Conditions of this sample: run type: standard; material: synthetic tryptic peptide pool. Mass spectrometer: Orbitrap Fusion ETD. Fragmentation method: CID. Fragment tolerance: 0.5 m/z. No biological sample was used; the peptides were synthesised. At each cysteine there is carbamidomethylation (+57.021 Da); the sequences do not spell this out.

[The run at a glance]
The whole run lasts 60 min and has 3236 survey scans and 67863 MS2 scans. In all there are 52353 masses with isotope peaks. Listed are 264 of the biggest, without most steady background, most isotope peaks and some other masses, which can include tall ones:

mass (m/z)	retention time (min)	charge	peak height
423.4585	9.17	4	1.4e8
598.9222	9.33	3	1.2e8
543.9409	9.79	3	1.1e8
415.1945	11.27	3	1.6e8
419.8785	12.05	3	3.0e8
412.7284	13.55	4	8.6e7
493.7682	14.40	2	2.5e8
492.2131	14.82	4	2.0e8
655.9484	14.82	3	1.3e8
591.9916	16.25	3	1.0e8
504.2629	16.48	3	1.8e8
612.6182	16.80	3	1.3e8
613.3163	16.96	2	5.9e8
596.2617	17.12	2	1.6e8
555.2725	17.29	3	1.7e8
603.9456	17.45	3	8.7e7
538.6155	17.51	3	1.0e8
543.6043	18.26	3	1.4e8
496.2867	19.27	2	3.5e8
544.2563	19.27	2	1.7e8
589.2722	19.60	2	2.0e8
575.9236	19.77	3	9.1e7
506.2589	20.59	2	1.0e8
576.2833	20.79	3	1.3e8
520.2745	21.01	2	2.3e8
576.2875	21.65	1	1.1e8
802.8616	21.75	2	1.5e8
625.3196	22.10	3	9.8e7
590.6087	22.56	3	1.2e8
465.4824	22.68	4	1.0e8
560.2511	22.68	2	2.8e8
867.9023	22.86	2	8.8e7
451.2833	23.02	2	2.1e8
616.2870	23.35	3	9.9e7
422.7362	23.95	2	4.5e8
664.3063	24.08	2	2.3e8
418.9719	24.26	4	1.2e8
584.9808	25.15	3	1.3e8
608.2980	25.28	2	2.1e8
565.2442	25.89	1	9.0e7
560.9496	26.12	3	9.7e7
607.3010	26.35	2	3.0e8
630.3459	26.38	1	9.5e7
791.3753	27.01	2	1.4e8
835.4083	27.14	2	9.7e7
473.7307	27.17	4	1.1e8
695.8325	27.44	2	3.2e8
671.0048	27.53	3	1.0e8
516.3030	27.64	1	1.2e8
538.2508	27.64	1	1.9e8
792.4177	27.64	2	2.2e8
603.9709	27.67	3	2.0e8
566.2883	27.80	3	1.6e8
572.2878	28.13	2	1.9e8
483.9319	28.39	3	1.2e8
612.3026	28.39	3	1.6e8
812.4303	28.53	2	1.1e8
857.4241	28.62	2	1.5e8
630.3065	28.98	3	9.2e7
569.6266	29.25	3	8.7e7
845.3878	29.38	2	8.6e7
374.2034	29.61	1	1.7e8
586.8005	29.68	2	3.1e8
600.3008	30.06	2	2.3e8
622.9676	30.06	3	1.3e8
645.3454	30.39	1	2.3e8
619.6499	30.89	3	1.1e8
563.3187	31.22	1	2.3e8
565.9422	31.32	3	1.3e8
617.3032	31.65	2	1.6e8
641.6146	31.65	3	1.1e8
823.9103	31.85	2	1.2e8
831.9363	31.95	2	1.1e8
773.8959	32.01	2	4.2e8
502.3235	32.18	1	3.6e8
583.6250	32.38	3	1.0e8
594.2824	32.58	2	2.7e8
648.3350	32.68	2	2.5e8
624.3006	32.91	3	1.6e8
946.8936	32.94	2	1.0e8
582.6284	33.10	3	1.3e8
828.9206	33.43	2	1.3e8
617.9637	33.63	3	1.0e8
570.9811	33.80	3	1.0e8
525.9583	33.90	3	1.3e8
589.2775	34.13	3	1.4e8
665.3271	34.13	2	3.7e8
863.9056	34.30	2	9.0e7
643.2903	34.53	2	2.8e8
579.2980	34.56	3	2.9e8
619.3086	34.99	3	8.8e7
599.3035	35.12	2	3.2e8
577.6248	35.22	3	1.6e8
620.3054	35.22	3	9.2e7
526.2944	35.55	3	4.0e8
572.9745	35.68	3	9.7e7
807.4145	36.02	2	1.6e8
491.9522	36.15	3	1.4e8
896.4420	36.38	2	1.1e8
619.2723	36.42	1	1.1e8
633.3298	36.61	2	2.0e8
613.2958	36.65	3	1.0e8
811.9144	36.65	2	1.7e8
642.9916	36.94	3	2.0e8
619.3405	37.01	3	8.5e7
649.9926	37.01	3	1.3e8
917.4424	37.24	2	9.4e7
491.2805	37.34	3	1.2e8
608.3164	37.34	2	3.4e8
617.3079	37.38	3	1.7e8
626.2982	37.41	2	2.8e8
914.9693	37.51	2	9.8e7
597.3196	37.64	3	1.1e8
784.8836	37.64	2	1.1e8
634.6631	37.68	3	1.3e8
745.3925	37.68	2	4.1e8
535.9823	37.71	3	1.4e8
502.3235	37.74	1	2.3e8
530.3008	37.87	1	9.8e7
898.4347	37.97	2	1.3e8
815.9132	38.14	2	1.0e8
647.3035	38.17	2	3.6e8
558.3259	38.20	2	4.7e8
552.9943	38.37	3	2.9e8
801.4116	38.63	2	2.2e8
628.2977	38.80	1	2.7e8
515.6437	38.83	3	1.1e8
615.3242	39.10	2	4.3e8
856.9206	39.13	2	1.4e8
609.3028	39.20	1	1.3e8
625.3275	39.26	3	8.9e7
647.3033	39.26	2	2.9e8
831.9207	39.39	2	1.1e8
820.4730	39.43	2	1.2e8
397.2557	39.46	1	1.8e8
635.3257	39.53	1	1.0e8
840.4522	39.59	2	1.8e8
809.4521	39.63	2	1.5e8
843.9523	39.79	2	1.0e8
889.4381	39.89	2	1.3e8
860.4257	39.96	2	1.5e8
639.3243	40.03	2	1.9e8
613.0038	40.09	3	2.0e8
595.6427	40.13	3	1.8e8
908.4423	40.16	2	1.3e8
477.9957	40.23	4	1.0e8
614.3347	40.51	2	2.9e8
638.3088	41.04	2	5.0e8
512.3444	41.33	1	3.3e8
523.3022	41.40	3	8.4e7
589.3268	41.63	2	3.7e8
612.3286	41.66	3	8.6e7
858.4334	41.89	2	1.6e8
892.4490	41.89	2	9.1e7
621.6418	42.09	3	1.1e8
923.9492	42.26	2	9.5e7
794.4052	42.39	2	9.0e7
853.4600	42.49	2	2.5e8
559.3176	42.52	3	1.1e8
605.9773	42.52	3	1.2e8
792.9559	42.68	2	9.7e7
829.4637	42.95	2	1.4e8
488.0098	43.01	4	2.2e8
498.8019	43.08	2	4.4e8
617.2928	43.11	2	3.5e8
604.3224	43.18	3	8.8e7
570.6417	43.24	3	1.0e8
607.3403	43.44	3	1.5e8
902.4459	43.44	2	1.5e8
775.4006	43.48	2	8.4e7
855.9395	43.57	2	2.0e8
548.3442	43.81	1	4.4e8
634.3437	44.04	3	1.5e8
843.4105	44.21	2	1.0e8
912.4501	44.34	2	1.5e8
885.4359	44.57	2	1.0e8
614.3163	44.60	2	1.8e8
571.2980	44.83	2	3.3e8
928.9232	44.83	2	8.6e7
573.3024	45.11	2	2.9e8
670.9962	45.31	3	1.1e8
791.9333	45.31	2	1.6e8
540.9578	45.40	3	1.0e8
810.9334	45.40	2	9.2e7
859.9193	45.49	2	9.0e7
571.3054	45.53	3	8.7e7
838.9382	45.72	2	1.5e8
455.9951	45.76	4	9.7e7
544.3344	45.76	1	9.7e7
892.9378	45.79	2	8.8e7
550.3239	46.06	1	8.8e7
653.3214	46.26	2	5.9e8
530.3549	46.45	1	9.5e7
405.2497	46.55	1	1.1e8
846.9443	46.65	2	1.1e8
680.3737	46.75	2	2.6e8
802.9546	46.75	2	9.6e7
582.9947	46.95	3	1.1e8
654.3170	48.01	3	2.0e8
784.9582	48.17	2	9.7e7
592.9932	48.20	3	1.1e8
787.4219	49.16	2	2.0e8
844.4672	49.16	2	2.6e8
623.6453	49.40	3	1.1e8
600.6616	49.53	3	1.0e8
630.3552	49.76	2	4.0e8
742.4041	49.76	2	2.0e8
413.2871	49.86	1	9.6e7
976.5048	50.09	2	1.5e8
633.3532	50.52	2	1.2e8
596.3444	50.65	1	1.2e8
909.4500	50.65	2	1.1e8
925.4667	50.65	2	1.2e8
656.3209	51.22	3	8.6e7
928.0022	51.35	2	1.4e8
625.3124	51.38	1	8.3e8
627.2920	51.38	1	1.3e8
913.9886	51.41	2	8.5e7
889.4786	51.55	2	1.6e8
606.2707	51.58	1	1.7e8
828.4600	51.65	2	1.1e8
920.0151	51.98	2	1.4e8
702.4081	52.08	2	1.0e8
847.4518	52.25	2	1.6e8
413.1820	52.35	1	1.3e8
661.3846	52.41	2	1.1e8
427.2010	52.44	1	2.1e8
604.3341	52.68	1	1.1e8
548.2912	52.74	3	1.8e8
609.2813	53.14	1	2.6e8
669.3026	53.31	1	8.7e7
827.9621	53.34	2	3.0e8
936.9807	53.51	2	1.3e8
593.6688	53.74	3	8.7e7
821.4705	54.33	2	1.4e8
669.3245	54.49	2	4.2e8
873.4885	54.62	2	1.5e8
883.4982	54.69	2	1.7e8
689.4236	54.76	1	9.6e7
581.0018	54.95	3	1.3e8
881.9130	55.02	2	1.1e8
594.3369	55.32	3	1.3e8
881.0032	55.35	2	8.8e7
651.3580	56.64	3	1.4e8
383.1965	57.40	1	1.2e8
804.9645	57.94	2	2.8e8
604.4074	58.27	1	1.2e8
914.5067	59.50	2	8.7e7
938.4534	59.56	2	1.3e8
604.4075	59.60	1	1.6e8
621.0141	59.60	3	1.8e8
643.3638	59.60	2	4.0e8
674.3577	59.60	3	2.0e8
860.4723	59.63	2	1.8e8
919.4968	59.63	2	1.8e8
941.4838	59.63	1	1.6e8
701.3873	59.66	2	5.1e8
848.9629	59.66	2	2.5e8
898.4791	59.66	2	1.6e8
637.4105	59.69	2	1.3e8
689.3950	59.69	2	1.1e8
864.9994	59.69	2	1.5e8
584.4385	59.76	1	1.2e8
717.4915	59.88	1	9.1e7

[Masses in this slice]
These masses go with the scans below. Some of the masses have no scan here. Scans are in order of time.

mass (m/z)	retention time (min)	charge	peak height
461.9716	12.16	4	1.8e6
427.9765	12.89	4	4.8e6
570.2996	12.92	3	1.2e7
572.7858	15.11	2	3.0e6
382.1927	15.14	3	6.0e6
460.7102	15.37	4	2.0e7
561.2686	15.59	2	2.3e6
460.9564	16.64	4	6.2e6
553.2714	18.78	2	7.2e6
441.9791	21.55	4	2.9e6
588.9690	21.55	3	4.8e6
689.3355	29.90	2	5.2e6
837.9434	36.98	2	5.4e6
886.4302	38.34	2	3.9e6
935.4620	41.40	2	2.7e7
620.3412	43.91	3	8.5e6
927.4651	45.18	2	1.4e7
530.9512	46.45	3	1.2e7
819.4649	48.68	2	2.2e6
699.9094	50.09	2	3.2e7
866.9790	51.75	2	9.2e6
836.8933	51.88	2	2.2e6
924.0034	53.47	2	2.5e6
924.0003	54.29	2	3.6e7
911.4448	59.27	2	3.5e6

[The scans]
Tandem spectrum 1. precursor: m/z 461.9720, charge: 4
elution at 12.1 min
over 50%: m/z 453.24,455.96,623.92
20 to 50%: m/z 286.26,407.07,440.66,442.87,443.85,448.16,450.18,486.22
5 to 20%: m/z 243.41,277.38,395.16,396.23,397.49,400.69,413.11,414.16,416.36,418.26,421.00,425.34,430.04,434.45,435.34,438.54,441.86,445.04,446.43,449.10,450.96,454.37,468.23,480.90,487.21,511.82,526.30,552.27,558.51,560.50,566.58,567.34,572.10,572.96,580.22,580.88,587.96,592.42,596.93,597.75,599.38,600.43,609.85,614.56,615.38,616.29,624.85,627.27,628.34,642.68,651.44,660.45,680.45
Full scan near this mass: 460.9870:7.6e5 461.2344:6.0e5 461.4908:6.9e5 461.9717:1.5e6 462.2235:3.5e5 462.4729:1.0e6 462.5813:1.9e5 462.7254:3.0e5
Assigned peaks: 413.11 [y3], 526.30 [y4], 627.27 [y5], 442.87 [y7^2], 511.82 [y8^2], 580.22 [y9^2], 623.92 [y10^2], 680.45 [y11^2], 486.22 [b4], 599.38 [b5], 480.90 [b8^2], 609.85 [b10^2], 660.45 [b11^2], 395.16 [y3-H2O], 468.23 [b4-H2O], 487.21 [b4 iso1]
Rank 1: NRNTLSHHEETLQHE (confidence 99%)

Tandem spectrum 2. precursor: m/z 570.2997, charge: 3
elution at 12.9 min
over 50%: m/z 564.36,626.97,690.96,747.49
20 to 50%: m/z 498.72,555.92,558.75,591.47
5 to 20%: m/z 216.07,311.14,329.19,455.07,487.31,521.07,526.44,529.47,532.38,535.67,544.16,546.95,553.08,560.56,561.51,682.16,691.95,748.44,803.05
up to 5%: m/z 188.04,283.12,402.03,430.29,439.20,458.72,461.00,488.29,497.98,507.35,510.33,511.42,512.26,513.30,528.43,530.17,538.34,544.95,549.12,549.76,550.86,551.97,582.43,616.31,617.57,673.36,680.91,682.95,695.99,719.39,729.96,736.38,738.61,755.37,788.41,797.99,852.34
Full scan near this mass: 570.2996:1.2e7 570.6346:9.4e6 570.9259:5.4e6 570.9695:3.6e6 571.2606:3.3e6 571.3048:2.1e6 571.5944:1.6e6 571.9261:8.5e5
Assigned peaks: 616.31 [y5], 487.31 [y9^2], 555.92 [y10^2], 591.47 [y11^2], 626.97 [y12^2], 690.96 [y13^2], 747.49 [y14^2], 498.72 [y14^3], 797.99 [y15^2], 532.38 [y15^3], 216.07 [b2], 329.19 [b3], 736.38 [b7], 682.16 [y13-H2O^2 or y13-NH3^2], 564.36 [precursor-H2O^3]
Rank 1: NTLQAAHGNSVTSRPR (confidence 99%)

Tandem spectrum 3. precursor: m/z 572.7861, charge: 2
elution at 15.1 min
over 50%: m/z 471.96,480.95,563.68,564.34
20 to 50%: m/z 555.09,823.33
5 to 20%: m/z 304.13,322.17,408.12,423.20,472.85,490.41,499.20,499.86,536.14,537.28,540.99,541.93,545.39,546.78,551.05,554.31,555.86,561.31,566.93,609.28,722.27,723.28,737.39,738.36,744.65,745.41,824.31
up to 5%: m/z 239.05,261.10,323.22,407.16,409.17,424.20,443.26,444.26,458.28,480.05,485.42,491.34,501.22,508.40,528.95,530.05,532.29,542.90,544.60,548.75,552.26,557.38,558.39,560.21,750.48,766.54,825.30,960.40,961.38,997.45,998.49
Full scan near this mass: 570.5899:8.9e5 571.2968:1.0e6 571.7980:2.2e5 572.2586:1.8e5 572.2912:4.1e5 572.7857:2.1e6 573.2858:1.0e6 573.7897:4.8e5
Assigned peaks: 408.12 [y3], 536.14 [y4], 722.27 [y6], 823.33 [y7], 960.40 [y8], 480.95 [y8^2], 537.28 [y9^2], 322.17 [b3], 423.20 [b4], 609.28 [b6], 737.39 [b7], 997.45 [b9], 499.20 [b9^2], 471.96 [y8-H2O^2], 304.13 [b3-H2O], 563.68 [precursor-H2O^2], 409.17 [y3 iso1], 424.20 [b4 iso1], 723.28 [y6 iso1], 738.36 [b7 iso1], 824.31 [y7 iso1], 961.38 [y8 iso1]
Rank 1: ALHTADKPYE (confidence 65%); or ALHTGEKPYE (confidence 25%)
More than one sequence is compatible with the scan.

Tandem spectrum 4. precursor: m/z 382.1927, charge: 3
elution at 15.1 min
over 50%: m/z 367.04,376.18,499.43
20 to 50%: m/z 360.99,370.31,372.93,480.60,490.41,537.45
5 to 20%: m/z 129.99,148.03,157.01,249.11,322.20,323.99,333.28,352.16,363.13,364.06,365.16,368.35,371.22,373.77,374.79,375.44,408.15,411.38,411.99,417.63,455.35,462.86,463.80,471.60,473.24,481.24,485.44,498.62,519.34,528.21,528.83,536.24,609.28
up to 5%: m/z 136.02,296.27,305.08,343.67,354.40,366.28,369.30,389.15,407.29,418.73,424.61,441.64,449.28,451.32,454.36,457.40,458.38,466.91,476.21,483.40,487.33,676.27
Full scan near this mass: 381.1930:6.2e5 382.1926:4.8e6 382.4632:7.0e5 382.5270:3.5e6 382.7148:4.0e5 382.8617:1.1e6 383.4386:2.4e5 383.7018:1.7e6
Assigned peaks: 148.03 [y1], 408.15 [y3], 536.24 [y4], 480.60 [y8^2], 537.45 [y9^2], 322.20 [b3], 609.28 [b6], 417.63 [b8^2], 499.43 [b9^2], 528.21 [y9-H2O^2], 490.41 [b9-H2O^2], 376.18 [precursor-H2O^3], 136.02 [imm(Y)]
Rank 1: ALHTGEKPYE (confidence 99%)

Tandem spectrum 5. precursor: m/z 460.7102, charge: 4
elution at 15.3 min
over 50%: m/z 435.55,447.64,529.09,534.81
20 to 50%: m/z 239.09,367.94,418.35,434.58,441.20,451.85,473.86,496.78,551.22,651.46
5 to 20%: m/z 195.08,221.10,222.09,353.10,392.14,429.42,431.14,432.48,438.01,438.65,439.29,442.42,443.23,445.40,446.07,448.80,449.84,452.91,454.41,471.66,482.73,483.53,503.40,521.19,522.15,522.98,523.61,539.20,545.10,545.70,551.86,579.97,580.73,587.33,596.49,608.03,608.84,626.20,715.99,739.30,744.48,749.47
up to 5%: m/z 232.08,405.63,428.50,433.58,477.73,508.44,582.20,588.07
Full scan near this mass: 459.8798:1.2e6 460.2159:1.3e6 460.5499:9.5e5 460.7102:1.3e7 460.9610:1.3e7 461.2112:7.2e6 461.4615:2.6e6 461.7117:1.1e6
Assigned peaks: 232.08 [y2], 392.14 [y3], 521.19 [y4], 418.35 [y6^2], 482.73 [y7^2], 551.22 [y8^2], 367.94 [y8^3], 608.03 [y9^2], 651.46 [y10^2], 744.48 [y12^2], 496.78 [y12^3], 534.81 [y13^3], 239.09 [b2], 353.10 [b3], 539.20 [b5], 626.20 [b6], 739.30 [b7], 438.65 [b8^2], 503.40 [b9^2], 596.49 [b10^2], 221.10 [b2-H2O], 715.99 [y11^2 or b12-H2O^2]
Rank 1: THNGESLHEWKECGR (confidence 99%)

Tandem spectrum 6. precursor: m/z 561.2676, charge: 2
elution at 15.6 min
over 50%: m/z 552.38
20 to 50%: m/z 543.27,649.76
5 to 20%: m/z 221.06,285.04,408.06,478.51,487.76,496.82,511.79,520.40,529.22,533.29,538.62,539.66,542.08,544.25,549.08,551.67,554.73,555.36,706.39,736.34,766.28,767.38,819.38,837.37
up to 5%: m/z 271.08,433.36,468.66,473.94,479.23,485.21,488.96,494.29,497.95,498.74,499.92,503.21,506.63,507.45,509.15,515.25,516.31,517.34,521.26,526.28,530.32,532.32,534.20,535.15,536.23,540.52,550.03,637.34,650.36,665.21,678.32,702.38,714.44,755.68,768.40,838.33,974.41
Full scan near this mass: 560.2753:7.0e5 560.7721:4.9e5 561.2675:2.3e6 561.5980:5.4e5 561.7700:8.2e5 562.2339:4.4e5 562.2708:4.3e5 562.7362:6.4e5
Assigned peaks: 408.06 [y3], 509.15 [y4], 637.34 [y5], 736.34 [y6], 837.37 [y7], 285.04 [b2], 485.21 [b4], 714.44 [b6], 819.38 [y7-H2O], 487.76 [y8^2 or b8^2], 552.38 [precursor-H2O^2], 838.33 [y7 iso1]
Rank 1: M(+15.99)HTVKTPYE (confidence 99%)

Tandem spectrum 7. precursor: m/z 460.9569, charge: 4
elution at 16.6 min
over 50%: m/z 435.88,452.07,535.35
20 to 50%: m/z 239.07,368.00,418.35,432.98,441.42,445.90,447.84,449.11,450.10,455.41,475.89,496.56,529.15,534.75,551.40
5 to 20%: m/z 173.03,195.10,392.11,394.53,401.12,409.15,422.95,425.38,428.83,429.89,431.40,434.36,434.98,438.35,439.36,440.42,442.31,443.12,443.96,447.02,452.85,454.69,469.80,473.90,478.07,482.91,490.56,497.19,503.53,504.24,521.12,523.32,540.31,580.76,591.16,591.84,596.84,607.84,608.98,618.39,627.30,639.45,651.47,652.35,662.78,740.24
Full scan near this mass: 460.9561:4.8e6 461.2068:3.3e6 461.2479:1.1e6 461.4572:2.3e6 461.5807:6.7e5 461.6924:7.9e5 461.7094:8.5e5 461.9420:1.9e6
Against scan 5, the neutral mass is about 0.99 Da heavier. Recurring here: scan 5's y3, y4, y6^2, y7^2, y8^2, y8^3, y9^2 and y10^2.
Assigned peaks: 392.11 [y3], 521.12 [y4], 418.35 [y6^2], 482.91 [y7^2], 551.40 [y8^2], 368.00 [y8^3], 607.84 [y9^2], 651.47 [y10^2], 535.35 [y13^3], 239.07 [b2], 540.31 [b5], 627.30 [b6], 740.24 [b7], 439.36 [b8^2], 596.84 [b10^2]
Rank 1: THN(+0.98)GESLHEWKECGR (confidence 95%)

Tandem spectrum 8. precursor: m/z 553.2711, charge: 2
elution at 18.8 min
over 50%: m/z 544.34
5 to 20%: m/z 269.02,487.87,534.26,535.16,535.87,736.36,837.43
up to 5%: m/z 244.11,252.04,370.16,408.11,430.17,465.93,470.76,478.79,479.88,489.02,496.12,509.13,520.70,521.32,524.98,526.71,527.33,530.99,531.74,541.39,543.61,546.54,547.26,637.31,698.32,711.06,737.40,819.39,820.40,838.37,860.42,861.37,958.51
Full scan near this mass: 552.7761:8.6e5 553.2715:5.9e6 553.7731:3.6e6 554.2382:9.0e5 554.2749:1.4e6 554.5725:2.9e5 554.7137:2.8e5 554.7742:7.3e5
Relative to scan 6, this peptide measures about 15.99 Da lighter. Recurring here: that scan's y5, y6 and y7. Shifted by that mass: scan 6's b2 to 269.02, b6 to 698.32.
Assigned peaks: 637.31 [y5], 736.36 [y6], 837.43 [y7], 487.87 [y8^2], 269.02 [b2], 370.16 [b3], 698.32 [b6], 958.51 [b8], 819.39 [y7-H2O], 544.34 [precursor-H2O^2], 737.40 [y6 iso1], 838.37 [y7 iso1]
Rank 1: MHTVKTPYE (confidence 99%)

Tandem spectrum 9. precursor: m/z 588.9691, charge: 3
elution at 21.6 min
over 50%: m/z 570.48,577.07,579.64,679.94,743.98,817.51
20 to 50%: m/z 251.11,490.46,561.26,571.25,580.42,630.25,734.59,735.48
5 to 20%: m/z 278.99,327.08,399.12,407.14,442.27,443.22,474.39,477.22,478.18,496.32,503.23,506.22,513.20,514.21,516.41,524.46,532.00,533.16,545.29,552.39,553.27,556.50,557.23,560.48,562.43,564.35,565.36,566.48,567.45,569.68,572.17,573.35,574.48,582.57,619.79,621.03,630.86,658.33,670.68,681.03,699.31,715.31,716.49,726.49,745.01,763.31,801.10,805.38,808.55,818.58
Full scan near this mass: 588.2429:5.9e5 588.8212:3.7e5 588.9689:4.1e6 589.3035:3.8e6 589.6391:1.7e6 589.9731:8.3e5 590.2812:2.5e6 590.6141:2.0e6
Assigned peaks: 557.23 [y5], 658.33 [y6], 715.31 [y7], 516.41 [y10^2], 630.25 [y12^2], 679.94 [y13^2], 743.98 [y14^2], 817.51 [y15^2], 278.99 [b2], 407.14 [b3], 506.22 [b4], 251.11 [a2], 545.29 [b10-H2O^2 or y15^3], 716.49 [y7 iso1]
Rank 1: MFQVVEKSTGTSHSVK (confidence 99%)

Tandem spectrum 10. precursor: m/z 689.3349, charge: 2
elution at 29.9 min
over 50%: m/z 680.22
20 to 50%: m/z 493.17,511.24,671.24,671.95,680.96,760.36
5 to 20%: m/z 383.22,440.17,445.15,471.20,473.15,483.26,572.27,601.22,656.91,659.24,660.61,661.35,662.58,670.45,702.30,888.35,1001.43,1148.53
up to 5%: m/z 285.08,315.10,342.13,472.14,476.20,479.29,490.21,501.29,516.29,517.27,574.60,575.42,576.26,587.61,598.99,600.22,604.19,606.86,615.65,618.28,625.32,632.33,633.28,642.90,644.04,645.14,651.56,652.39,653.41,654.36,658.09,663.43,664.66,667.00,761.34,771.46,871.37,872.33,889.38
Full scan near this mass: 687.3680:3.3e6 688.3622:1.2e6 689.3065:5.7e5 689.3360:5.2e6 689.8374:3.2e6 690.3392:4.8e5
Assigned peaks: 285.08 [y2], 471.20 [y4], 572.27 [y5], 659.24 [y6], 760.36 [y7], 888.35 [y8], 1001.43 [y9], 1148.53 [y10], 625.32 [y11^2], 490.21 [b4], 618.28 [b5], 871.37 [y8-NH3], 473.15 [b4-NH3], 600.22 [b5-H2O], 601.22 [b5-NH3], 702.30 [b6-NH3], 680.22 [precursor-H2O^2], 761.34 [y7 iso1]
Rank 1: QTFLQTSTSVHE (confidence 99%)

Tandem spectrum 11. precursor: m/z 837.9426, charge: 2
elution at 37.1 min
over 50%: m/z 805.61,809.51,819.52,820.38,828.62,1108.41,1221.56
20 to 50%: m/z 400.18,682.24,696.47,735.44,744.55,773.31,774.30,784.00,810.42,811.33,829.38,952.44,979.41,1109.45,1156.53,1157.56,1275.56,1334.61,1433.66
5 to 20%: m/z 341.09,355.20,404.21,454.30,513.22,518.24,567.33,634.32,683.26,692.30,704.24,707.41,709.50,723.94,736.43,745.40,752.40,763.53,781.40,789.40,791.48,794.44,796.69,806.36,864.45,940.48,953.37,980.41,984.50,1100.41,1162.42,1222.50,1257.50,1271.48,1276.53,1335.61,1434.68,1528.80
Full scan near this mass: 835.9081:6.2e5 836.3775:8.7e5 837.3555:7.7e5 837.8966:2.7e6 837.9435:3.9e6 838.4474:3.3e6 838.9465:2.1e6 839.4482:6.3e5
Assigned peaks: 404.21 [y4], 634.32 [y6], 735.44 [y7], 864.45 [y8], 979.41 [y9], 1108.41 [y10], 1221.56 [y11], 1334.61 [y12], 1433.66 [y13], 781.40 [y14^2], 341.09 [b3], 454.30 [b4], 567.33 [b5], 696.47 [b6], 940.48 [b8], 1271.48 [b11], 1528.80 [b14], 794.44 [b7-NH3], 828.62 [precursor-H2O^2], 736.43 [y7 iso1], 980.41 [y9 iso1], 1109.45 [y10 iso1], 1222.50 [y11 iso1], 1335.61 [y12 iso1], 1434.68 [y13 iso1]
Rank 1: IQVLLEDETTESAVK (confidence 99%)

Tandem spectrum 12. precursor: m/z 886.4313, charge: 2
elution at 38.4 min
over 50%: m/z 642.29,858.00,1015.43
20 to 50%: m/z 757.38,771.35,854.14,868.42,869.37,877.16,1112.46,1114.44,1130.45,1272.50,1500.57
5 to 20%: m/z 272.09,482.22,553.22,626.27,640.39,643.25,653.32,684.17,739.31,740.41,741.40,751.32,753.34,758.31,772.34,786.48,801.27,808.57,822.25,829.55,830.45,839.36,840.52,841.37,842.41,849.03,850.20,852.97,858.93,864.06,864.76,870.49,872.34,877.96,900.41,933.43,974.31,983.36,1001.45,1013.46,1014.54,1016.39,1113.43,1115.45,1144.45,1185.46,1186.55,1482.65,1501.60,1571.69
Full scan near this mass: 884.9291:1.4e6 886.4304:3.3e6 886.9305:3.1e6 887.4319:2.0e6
Assigned peaks: 272.09 [y2], 642.29 [y5], 771.35 [y6], 900.41 [y7], 1015.43 [y8], 1114.44 [y9], 1185.46 [y10], 1272.50 [y11], 1571.69 [y14], 786.48 [y14^2], 757.38 [b8], 872.34 [b9], 1001.45 [b10], 1130.45 [b11], 1500.57 [b14], 753.34 [y6-H2O], 482.22 [b5-H2O], 640.39 [b7-H2O], 739.31 [b8-H2O], 983.36 [b10-H2O], 1112.46 [b11-H2O], 1482.65 [b14-H2O], 877.16 [precursor-H2O^2], 643.25 [y5 iso1], 758.31 [b8 iso1], 772.34 [y6 iso1], 1016.39 [y8 iso1], 1113.43 [b11-H2O iso1], 1115.45 [y9 iso1], 1186.55 [y10 iso1], 1501.60 [b14 iso1]
Rank 1: LSLDASAVDEEPCLPR (confidence 99%)

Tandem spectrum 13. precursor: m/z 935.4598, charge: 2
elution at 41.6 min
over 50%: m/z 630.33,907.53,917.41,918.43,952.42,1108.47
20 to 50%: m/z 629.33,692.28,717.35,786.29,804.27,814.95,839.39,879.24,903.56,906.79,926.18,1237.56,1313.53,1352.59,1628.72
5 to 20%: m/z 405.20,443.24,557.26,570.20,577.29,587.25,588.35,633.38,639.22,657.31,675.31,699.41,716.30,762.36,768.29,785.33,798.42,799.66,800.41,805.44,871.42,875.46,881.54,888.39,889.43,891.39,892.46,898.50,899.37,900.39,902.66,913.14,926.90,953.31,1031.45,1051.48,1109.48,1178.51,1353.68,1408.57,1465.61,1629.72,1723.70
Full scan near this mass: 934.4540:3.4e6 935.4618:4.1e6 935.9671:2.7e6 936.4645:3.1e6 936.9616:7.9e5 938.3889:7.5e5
Assigned peaks: 577.29 [y5], 692.28 [y6], 839.39 [y7], 952.42 [y8], 1051.48 [y9], 1108.47 [y10], 1237.56 [y11], 1352.59 [y12], 1465.61 [y13], 1628.72 [y14], 814.95 [y14^2], 405.20 [b3], 633.38 [b5], 762.36 [b6], 1031.45 [b9], 1178.51 [b10], 1408.57 [b12], 1723.70 [b15], 675.31 [y6-NH3], 926.18 [precursor-H2O^2], 953.31 [y8 iso1], 1109.48 [y10 iso1], 1353.68 [y12 iso1], 1629.72 [y14 iso1]
Rank 1: LQYLDEGVLM(+15.99)DDTTLK (confidence 99%)

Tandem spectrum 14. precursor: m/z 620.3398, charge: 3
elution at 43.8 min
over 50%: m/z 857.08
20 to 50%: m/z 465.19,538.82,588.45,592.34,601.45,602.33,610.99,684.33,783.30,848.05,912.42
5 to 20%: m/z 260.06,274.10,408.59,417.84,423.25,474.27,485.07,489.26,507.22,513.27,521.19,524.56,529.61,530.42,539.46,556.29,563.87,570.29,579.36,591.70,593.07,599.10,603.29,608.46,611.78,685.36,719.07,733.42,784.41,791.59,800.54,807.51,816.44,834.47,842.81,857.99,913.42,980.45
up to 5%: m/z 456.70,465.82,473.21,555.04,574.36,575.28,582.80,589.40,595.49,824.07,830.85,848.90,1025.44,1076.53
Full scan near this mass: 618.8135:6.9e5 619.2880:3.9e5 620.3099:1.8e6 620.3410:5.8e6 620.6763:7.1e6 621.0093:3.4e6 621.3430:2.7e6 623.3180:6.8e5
Assigned peaks: 260.06 [y2], 423.25 [y3], 570.29 [y4], 684.33 [y5], 783.30 [y6], 912.42 [y7], 1025.44 [y8], 513.27 [y8^2], 563.87 [y9^2], 601.45 [y15^3], 521.19 [b5], 733.42 [b7], 834.47 [b8], 417.84 [b8^2], 474.27 [b9^2], 1076.53 [b10], 538.82 [b10^2], 588.45 [b11^2], 719.07 [b13^2], 800.54 [b14^2], 857.08 [b15^2], 816.44 [b8-H2O], 465.19 [b9-H2O^2], 791.59 [b14-H2O^2], 848.05 [b15-H2O^2], 592.34 [a6], 685.36 [y5 iso1], 784.41 [y6 iso1], 913.42 [y7 iso1]
Rank 1: GHQVVVLTLEVNM(+15.99)YIK (confidence 99%)

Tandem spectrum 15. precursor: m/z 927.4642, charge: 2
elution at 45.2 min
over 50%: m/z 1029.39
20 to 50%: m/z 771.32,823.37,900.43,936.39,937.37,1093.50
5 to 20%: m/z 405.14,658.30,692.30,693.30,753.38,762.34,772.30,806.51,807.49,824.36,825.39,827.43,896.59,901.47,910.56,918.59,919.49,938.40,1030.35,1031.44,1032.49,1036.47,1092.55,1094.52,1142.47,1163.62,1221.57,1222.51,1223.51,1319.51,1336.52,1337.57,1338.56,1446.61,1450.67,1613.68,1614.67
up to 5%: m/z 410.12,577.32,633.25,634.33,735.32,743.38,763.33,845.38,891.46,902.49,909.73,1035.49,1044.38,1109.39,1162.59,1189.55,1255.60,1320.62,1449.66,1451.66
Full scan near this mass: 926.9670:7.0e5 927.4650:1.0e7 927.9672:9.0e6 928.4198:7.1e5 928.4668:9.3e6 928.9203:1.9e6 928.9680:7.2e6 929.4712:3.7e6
Relative to scan 13, this peptide measures about 15.99 Da lighter. Recurring here: scan 13's b3, b5, b6, y5 and y6. Shifted by that mass: scan 13's b10 to 1162.59, y7 to 823.37, y8 to 936.39, y9 to 1035.49, y10 to 1092.55.
Assigned peaks: 577.32 [y5], 692.30 [y6], 823.37 [y7], 936.39 [y8], 1035.49 [y9], 1092.55 [y10], 1221.57 [y11], 1336.52 [y12], 1449.66 [y13], 405.14 [b3], 633.25 [b5], 762.34 [b6], 1162.59 [b10], 1319.51 [y12-NH3], 900.43 [b8-H2O], 901.47 [b8-H2O iso1], 1320.62 [y12-NH3 iso1]
Rank 1: LQYLDEGVLMDDTTLK (confidence 99%)

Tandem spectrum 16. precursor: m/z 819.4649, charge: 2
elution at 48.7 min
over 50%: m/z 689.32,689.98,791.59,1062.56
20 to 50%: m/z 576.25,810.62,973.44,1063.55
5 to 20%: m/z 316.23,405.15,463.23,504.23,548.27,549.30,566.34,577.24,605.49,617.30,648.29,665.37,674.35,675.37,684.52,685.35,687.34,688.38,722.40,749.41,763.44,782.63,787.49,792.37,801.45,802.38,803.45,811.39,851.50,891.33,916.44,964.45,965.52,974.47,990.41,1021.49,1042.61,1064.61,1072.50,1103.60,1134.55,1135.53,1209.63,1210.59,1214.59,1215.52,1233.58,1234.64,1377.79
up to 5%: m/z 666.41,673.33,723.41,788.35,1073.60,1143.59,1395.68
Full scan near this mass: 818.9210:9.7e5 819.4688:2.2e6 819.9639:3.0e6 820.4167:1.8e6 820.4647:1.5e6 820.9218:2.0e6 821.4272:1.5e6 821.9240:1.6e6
Assigned peaks: 405.15 [y3], 504.23 [y4], 617.30 [y5], 674.35 [y6], 787.49 [y7], 916.44 [y8], 973.44 [y9], 1072.50 [y10], 1143.59 [y11], 1214.59 [y12], 566.34 [b6], 665.37 [b7], 722.40 [b8], 851.50 [b9], 964.45 [b10], 1021.49 [b11], 1134.55 [b12], 1233.58 [b13], 548.27 [b6-H2O], 648.29 [b7-NH3], 810.62 [precursor-H2O^2], 666.41 [b7 iso1], 675.37 [y6 iso1], 788.35 [y7 iso1], 965.52 [b10 iso1], 974.47 [y9 iso1], 1073.60 [y10 iso1], 1234.64 [b13 iso1]
Rank 1: NPLVAAVGEIGLVEEK (confidence 90%)

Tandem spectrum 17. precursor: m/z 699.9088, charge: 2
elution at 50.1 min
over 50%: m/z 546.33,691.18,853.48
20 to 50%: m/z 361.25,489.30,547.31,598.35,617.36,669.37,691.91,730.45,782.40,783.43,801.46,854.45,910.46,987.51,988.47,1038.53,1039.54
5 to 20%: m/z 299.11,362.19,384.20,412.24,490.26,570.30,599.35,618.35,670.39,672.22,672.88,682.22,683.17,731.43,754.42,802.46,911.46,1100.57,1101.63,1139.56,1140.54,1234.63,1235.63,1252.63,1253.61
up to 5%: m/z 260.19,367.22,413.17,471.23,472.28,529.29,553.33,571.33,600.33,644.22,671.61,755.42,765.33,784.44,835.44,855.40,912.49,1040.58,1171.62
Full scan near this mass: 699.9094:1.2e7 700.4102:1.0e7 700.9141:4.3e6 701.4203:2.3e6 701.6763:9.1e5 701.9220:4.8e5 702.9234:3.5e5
Assigned peaks: 260.19 [y2], 361.25 [y3], 489.30 [y4], 546.33 [y5], 617.36 [y6], 730.45 [y7], 801.46 [y8], 987.51 [y9], 1100.57 [y10], 1171.62 [y11], 299.11 [b4], 412.24 [b5], 598.35 [b6], 669.37 [b7], 782.40 [b8], 853.48 [b9], 910.46 [b10], 1038.53 [b11], 1139.56 [b12], 1252.63 [b13], 471.23 [y4-H2O], 472.28 [y4-NH3], 529.29 [y5-NH3], 835.44 [b9-H2O], 1234.63 [b13-H2O], 1235.63 [b13-NH3], 384.20 [a5], 570.30 [a6], 754.42 [a8], 691.18 [precursor-H2O^2], 362.19 [y3 iso1], 413.17 [b5 iso1], 490.26 [y4 iso1], 547.31 [y5 iso1], 618.35 [y6 iso1], 670.39 [b7 iso1], 731.43 [y7 iso1], 802.46 [y8 iso1], 854.45 [b9 iso1], 988.47 [y9 iso1], 1101.63 [y10 iso1]
Rank 1: GAVALWALAGQTLK (confidence 99%)

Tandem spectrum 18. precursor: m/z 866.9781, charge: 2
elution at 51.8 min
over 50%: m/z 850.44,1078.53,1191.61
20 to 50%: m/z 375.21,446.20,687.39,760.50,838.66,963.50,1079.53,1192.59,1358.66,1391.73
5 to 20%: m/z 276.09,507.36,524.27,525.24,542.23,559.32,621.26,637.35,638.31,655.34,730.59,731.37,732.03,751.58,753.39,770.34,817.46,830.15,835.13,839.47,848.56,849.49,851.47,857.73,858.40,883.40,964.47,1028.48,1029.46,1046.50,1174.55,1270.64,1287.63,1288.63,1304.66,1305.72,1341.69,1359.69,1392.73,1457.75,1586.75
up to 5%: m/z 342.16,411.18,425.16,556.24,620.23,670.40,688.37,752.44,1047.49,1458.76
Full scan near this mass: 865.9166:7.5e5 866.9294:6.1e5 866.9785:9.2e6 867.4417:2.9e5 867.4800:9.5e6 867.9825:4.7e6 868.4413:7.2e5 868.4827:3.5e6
Assigned peaks: 276.09 [y2], 375.21 [y3], 446.20 [y4], 559.32 [y5], 687.39 [y6], 850.44 [y7], 963.50 [y8], 1078.53 [y9], 1191.61 [y10], 1304.66 [y11], 1391.73 [y12], 760.50 [y13^2], 817.46 [y14^2], 342.16 [b3], 542.23 [b5], 655.34 [b6], 770.34 [b7], 883.40 [b8], 1046.50 [b9], 1174.55 [b10], 1287.63 [b11], 1358.66 [b12], 1457.75 [b13], 1586.75 [b14], 670.40 [y6-NH3], 751.58 [y13-H2O^2], 411.18 [b4-H2O], 524.27 [b5-H2O], 637.35 [b6-H2O], 638.31 [b6-NH3], 753.39 [b7-NH3], 1028.48 [b9-H2O], 1029.46 [b9-NH3], 1270.64 [b11-NH3], 1341.69 [b12-NH3], 857.73 [precursor-H2O^2], 688.37 [y6 iso1], 851.47 [y7 iso1], 964.47 [y8 iso1], 1047.49 [b9 iso1], 1079.53 [y9 iso1], 1192.59 [y10 iso1], 1288.63 [b11 iso1], 1305.72 [y11 iso1], 1359.69 [b12 iso1], 1392.73 [y12 iso1], 1458.76 [b13 iso1]
Rank 1: VNQSLLDLYQLAVEK (confidence 99%)

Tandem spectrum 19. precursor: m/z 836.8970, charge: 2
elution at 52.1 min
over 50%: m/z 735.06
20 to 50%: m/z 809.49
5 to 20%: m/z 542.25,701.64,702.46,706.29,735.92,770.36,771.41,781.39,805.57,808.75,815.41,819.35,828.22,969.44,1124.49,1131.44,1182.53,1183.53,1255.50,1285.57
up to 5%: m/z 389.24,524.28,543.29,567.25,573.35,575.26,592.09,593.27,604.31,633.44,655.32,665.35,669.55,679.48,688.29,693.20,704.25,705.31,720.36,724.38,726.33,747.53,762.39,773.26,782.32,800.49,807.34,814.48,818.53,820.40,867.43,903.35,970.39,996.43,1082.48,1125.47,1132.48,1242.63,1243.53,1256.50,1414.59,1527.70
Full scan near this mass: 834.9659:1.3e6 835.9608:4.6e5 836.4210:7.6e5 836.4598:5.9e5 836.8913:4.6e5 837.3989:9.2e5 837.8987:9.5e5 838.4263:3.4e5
Assigned peaks: 542.25 [y4], 655.32 [y5], 770.36 [y6], 969.44 [y8], 1082.48 [y9], 1242.63 [y10], 735.06 [y12^2], 808.75 [y13^2], 704.25 [b6], 903.35 [b8], 1131.44 [b10], 524.28 [y4-H2O], 543.29 [y4 iso1], 970.39 [y8 iso1], 1132.48 [b10 iso1], 1243.53 [y10 iso1]
Rank 1: GFPECLQADICLHL (confidence 99%)

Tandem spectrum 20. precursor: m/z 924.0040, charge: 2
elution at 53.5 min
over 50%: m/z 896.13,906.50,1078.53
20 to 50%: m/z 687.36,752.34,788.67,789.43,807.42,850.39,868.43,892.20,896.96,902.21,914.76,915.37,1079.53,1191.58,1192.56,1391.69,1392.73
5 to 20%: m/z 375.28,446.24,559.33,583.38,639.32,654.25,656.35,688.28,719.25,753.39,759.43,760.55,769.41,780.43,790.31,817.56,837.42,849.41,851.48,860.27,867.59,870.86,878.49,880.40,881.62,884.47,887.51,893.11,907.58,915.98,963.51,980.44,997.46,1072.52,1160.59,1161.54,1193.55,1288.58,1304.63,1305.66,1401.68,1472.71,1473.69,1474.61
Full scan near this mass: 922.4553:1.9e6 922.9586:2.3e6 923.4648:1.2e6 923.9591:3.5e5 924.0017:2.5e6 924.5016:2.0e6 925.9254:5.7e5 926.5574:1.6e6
Compared with scan 18, the neutral mass is about 114.05 Da heavier. Recurring here: scan 18's y6, y7, y8, y9, y10, y11, y12 and y14^2. Shifted by that mass: that scan's b5 to 656.35 (b6 here), b6 to 769.41 (b7 here), b7 to 884.47 (b8 here), b8 to 997.46 (b9 here), b9 to 1160.59 (b10 here).
Assigned peaks: 375.28 [y3], 446.24 [y4], 559.33 [y5], 687.36 [y6], 850.39 [y7], 963.51 [y8], 1078.53 [y9], 1191.58 [y10], 1304.63 [y11], 1391.69 [y12], 817.56 [y14^2], 656.35 [b6], 769.41 [b7], 884.47 [b8], 997.46 [b9], 1160.59 [b10], 1288.58 [b11], 1401.68 [b12], 1472.71 [b13], 639.32 [b6-NH3], 752.34 [b7-NH3], 980.44 [b9-NH3], 688.28 [y6 iso1], 753.39 [b7-NH3 iso1], 851.48 [y7 iso1], 1079.53 [y9 iso1], 1161.54 [b10 iso1], 1192.56 [y10 iso1], 1305.66 [y11 iso1], 1392.73 [y12 iso1]
Rank 1: NVNQSLLDLYQLAVEK (confidence 99%)

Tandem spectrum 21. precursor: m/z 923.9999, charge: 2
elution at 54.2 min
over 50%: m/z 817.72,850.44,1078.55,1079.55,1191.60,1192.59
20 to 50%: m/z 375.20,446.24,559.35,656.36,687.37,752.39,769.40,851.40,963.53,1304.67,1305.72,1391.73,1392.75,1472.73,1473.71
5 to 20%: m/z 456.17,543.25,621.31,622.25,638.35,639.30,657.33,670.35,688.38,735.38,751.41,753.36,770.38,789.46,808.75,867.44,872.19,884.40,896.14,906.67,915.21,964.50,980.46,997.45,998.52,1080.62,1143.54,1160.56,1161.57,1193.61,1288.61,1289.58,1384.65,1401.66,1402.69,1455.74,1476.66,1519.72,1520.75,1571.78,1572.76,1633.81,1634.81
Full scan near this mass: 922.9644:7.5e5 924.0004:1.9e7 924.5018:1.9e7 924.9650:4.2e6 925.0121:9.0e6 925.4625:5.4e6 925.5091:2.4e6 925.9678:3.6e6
Same precursor as scan 20. Recurring here: scan 20's y6, y7, y8, y9, y10, y11, y12 and y14^2.
Assigned peaks: 375.20 [y3], 446.24 [y4], 559.35 [y5], 687.37 [y6], 850.44 [y7], 963.53 [y8], 1078.55 [y9], 1191.60 [y10], 1304.67 [y11], 1391.73 [y12], 1519.72 [y13], 1633.81 [y14], 817.72 [y14^2], 456.17 [b4], 543.25 [b5], 656.36 [b6], 769.40 [b7], 884.40 [b8], 997.45 [b9], 1160.56 [b10], 1288.61 [b11], 1401.66 [b12], 1472.73 [b13], 1571.78 [b14], 670.35 [y6-NH3], 638.35 [b6-H2O], 639.30 [b6-NH3], 751.41 [b7-H2O], 752.39 [b7-NH3], 867.44 [b8-NH3], 980.46 [b9-NH3], 1143.54 [b10-NH3], 1384.65 [b12-NH3], 1455.74 [b13-NH3], 915.21 [precursor-H2O^2], 657.33 [b6 iso1], 688.38 [y6 iso1], 753.36 [b7-NH3 iso1], 770.38 [b7 iso1], 851.40 [y7 iso1], 964.50 [y8 iso1], 998.52 [b9 iso1], 1079.55 [y9 iso1], 1161.57 [b10 iso1], 1192.59 [y10 iso1], 1289.58 [b11 iso1], 1305.72 [y11 iso1], 1392.75 [y12 iso1], 1402.69 [b12 iso1], 1473.71 [b13 iso1], 1520.75 [y13 iso1], 1572.76 [b14 iso1], 1634.81 [y14 iso1]
Rank 1: NVNQSLLDLYQLAVEK (confidence 99%)

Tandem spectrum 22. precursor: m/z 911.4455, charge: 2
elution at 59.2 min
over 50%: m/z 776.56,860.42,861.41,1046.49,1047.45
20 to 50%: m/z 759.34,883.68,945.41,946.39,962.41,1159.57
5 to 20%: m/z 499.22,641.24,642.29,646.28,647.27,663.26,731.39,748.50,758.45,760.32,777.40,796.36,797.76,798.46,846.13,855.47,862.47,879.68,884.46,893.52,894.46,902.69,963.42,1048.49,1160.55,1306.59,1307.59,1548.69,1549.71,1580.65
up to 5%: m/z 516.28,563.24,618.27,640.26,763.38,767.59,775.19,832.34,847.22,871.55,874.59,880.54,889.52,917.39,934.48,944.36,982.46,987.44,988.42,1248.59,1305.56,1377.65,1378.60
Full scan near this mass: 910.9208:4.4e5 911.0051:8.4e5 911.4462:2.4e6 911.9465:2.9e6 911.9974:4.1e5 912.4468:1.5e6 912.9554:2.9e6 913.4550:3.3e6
Assigned peaks: 563.24 [y4], 763.38 [y6], 860.42 [y7], 1046.49 [y8], 1159.57 [y9], 1306.59 [y10], 1377.65 [y11], 1548.69 [y13], 516.28 [b5], 663.26 [b6], 962.41 [b8], 499.22 [b5-NH3], 646.28 [b6-NH3], 758.45 [b7-H2O], 759.34 [b7-NH3], 944.36 [b8-H2O], 945.41 [b8-NH3], 934.48 [a8], 902.69 [precursor-H2O^2], 647.27 [b6-NH3 iso1], 760.32 [b7-NH3 iso1], 861.41 [y7 iso1], 946.39 [b8-NH3 iso1], 963.42 [b8 iso1], 1047.45 [y8 iso1], 1160.55 [y9 iso1], 1307.59 [y10 iso1], 1378.60 [y11 iso1], 1549.71 [y13 iso1]
Rank 1: LCGNAFIWPSLFHM(+15.99)L (confidence 99%)

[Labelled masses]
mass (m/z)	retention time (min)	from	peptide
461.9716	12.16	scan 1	NRNTLSHHEETLQHE
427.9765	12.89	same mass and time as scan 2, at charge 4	NTLQAAHGNSVTSRPR
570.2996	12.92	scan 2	NTLQAAHGNSVTSRPR
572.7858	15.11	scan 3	ALHTADKPYE (uncertain)
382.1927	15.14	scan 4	ALHTGEKPYE
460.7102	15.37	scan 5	THNGESLHEWKECGR
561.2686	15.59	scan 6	M(+15.99)HTVKTPYE
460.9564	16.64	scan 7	THN(+0.98)GESLHEWKECGR
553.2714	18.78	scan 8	MHTVKTPYE
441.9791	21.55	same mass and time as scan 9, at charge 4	MFQVVEKSTGTSHSVK
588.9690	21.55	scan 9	MFQVVEKSTGTSHSVK
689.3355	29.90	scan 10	QTFLQTSTSVHE
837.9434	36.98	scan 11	IQVLLEDETTESAVK
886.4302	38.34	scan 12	LSLDASAVDEEPCLPR
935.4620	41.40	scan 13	LQYLDEGVLM(+15.99)DDTTLK
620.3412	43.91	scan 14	GHQVVVLTLEVNM(+15.99)YIK
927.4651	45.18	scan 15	LQYLDEGVLMDDTTLK
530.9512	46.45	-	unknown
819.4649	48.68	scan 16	NPLVAAVGEIGLVEEK
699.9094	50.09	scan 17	GAVALWALAGQTLK
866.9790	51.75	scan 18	VNQSLLDLYQLAVEK
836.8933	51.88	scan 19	GFPECLQADICLHL
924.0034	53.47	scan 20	NVNQSLLDLYQLAVEK
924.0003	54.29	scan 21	NVNQSLLDLYQLAVEK
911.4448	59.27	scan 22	LCGNAFIWPSLFHM(+15.99)L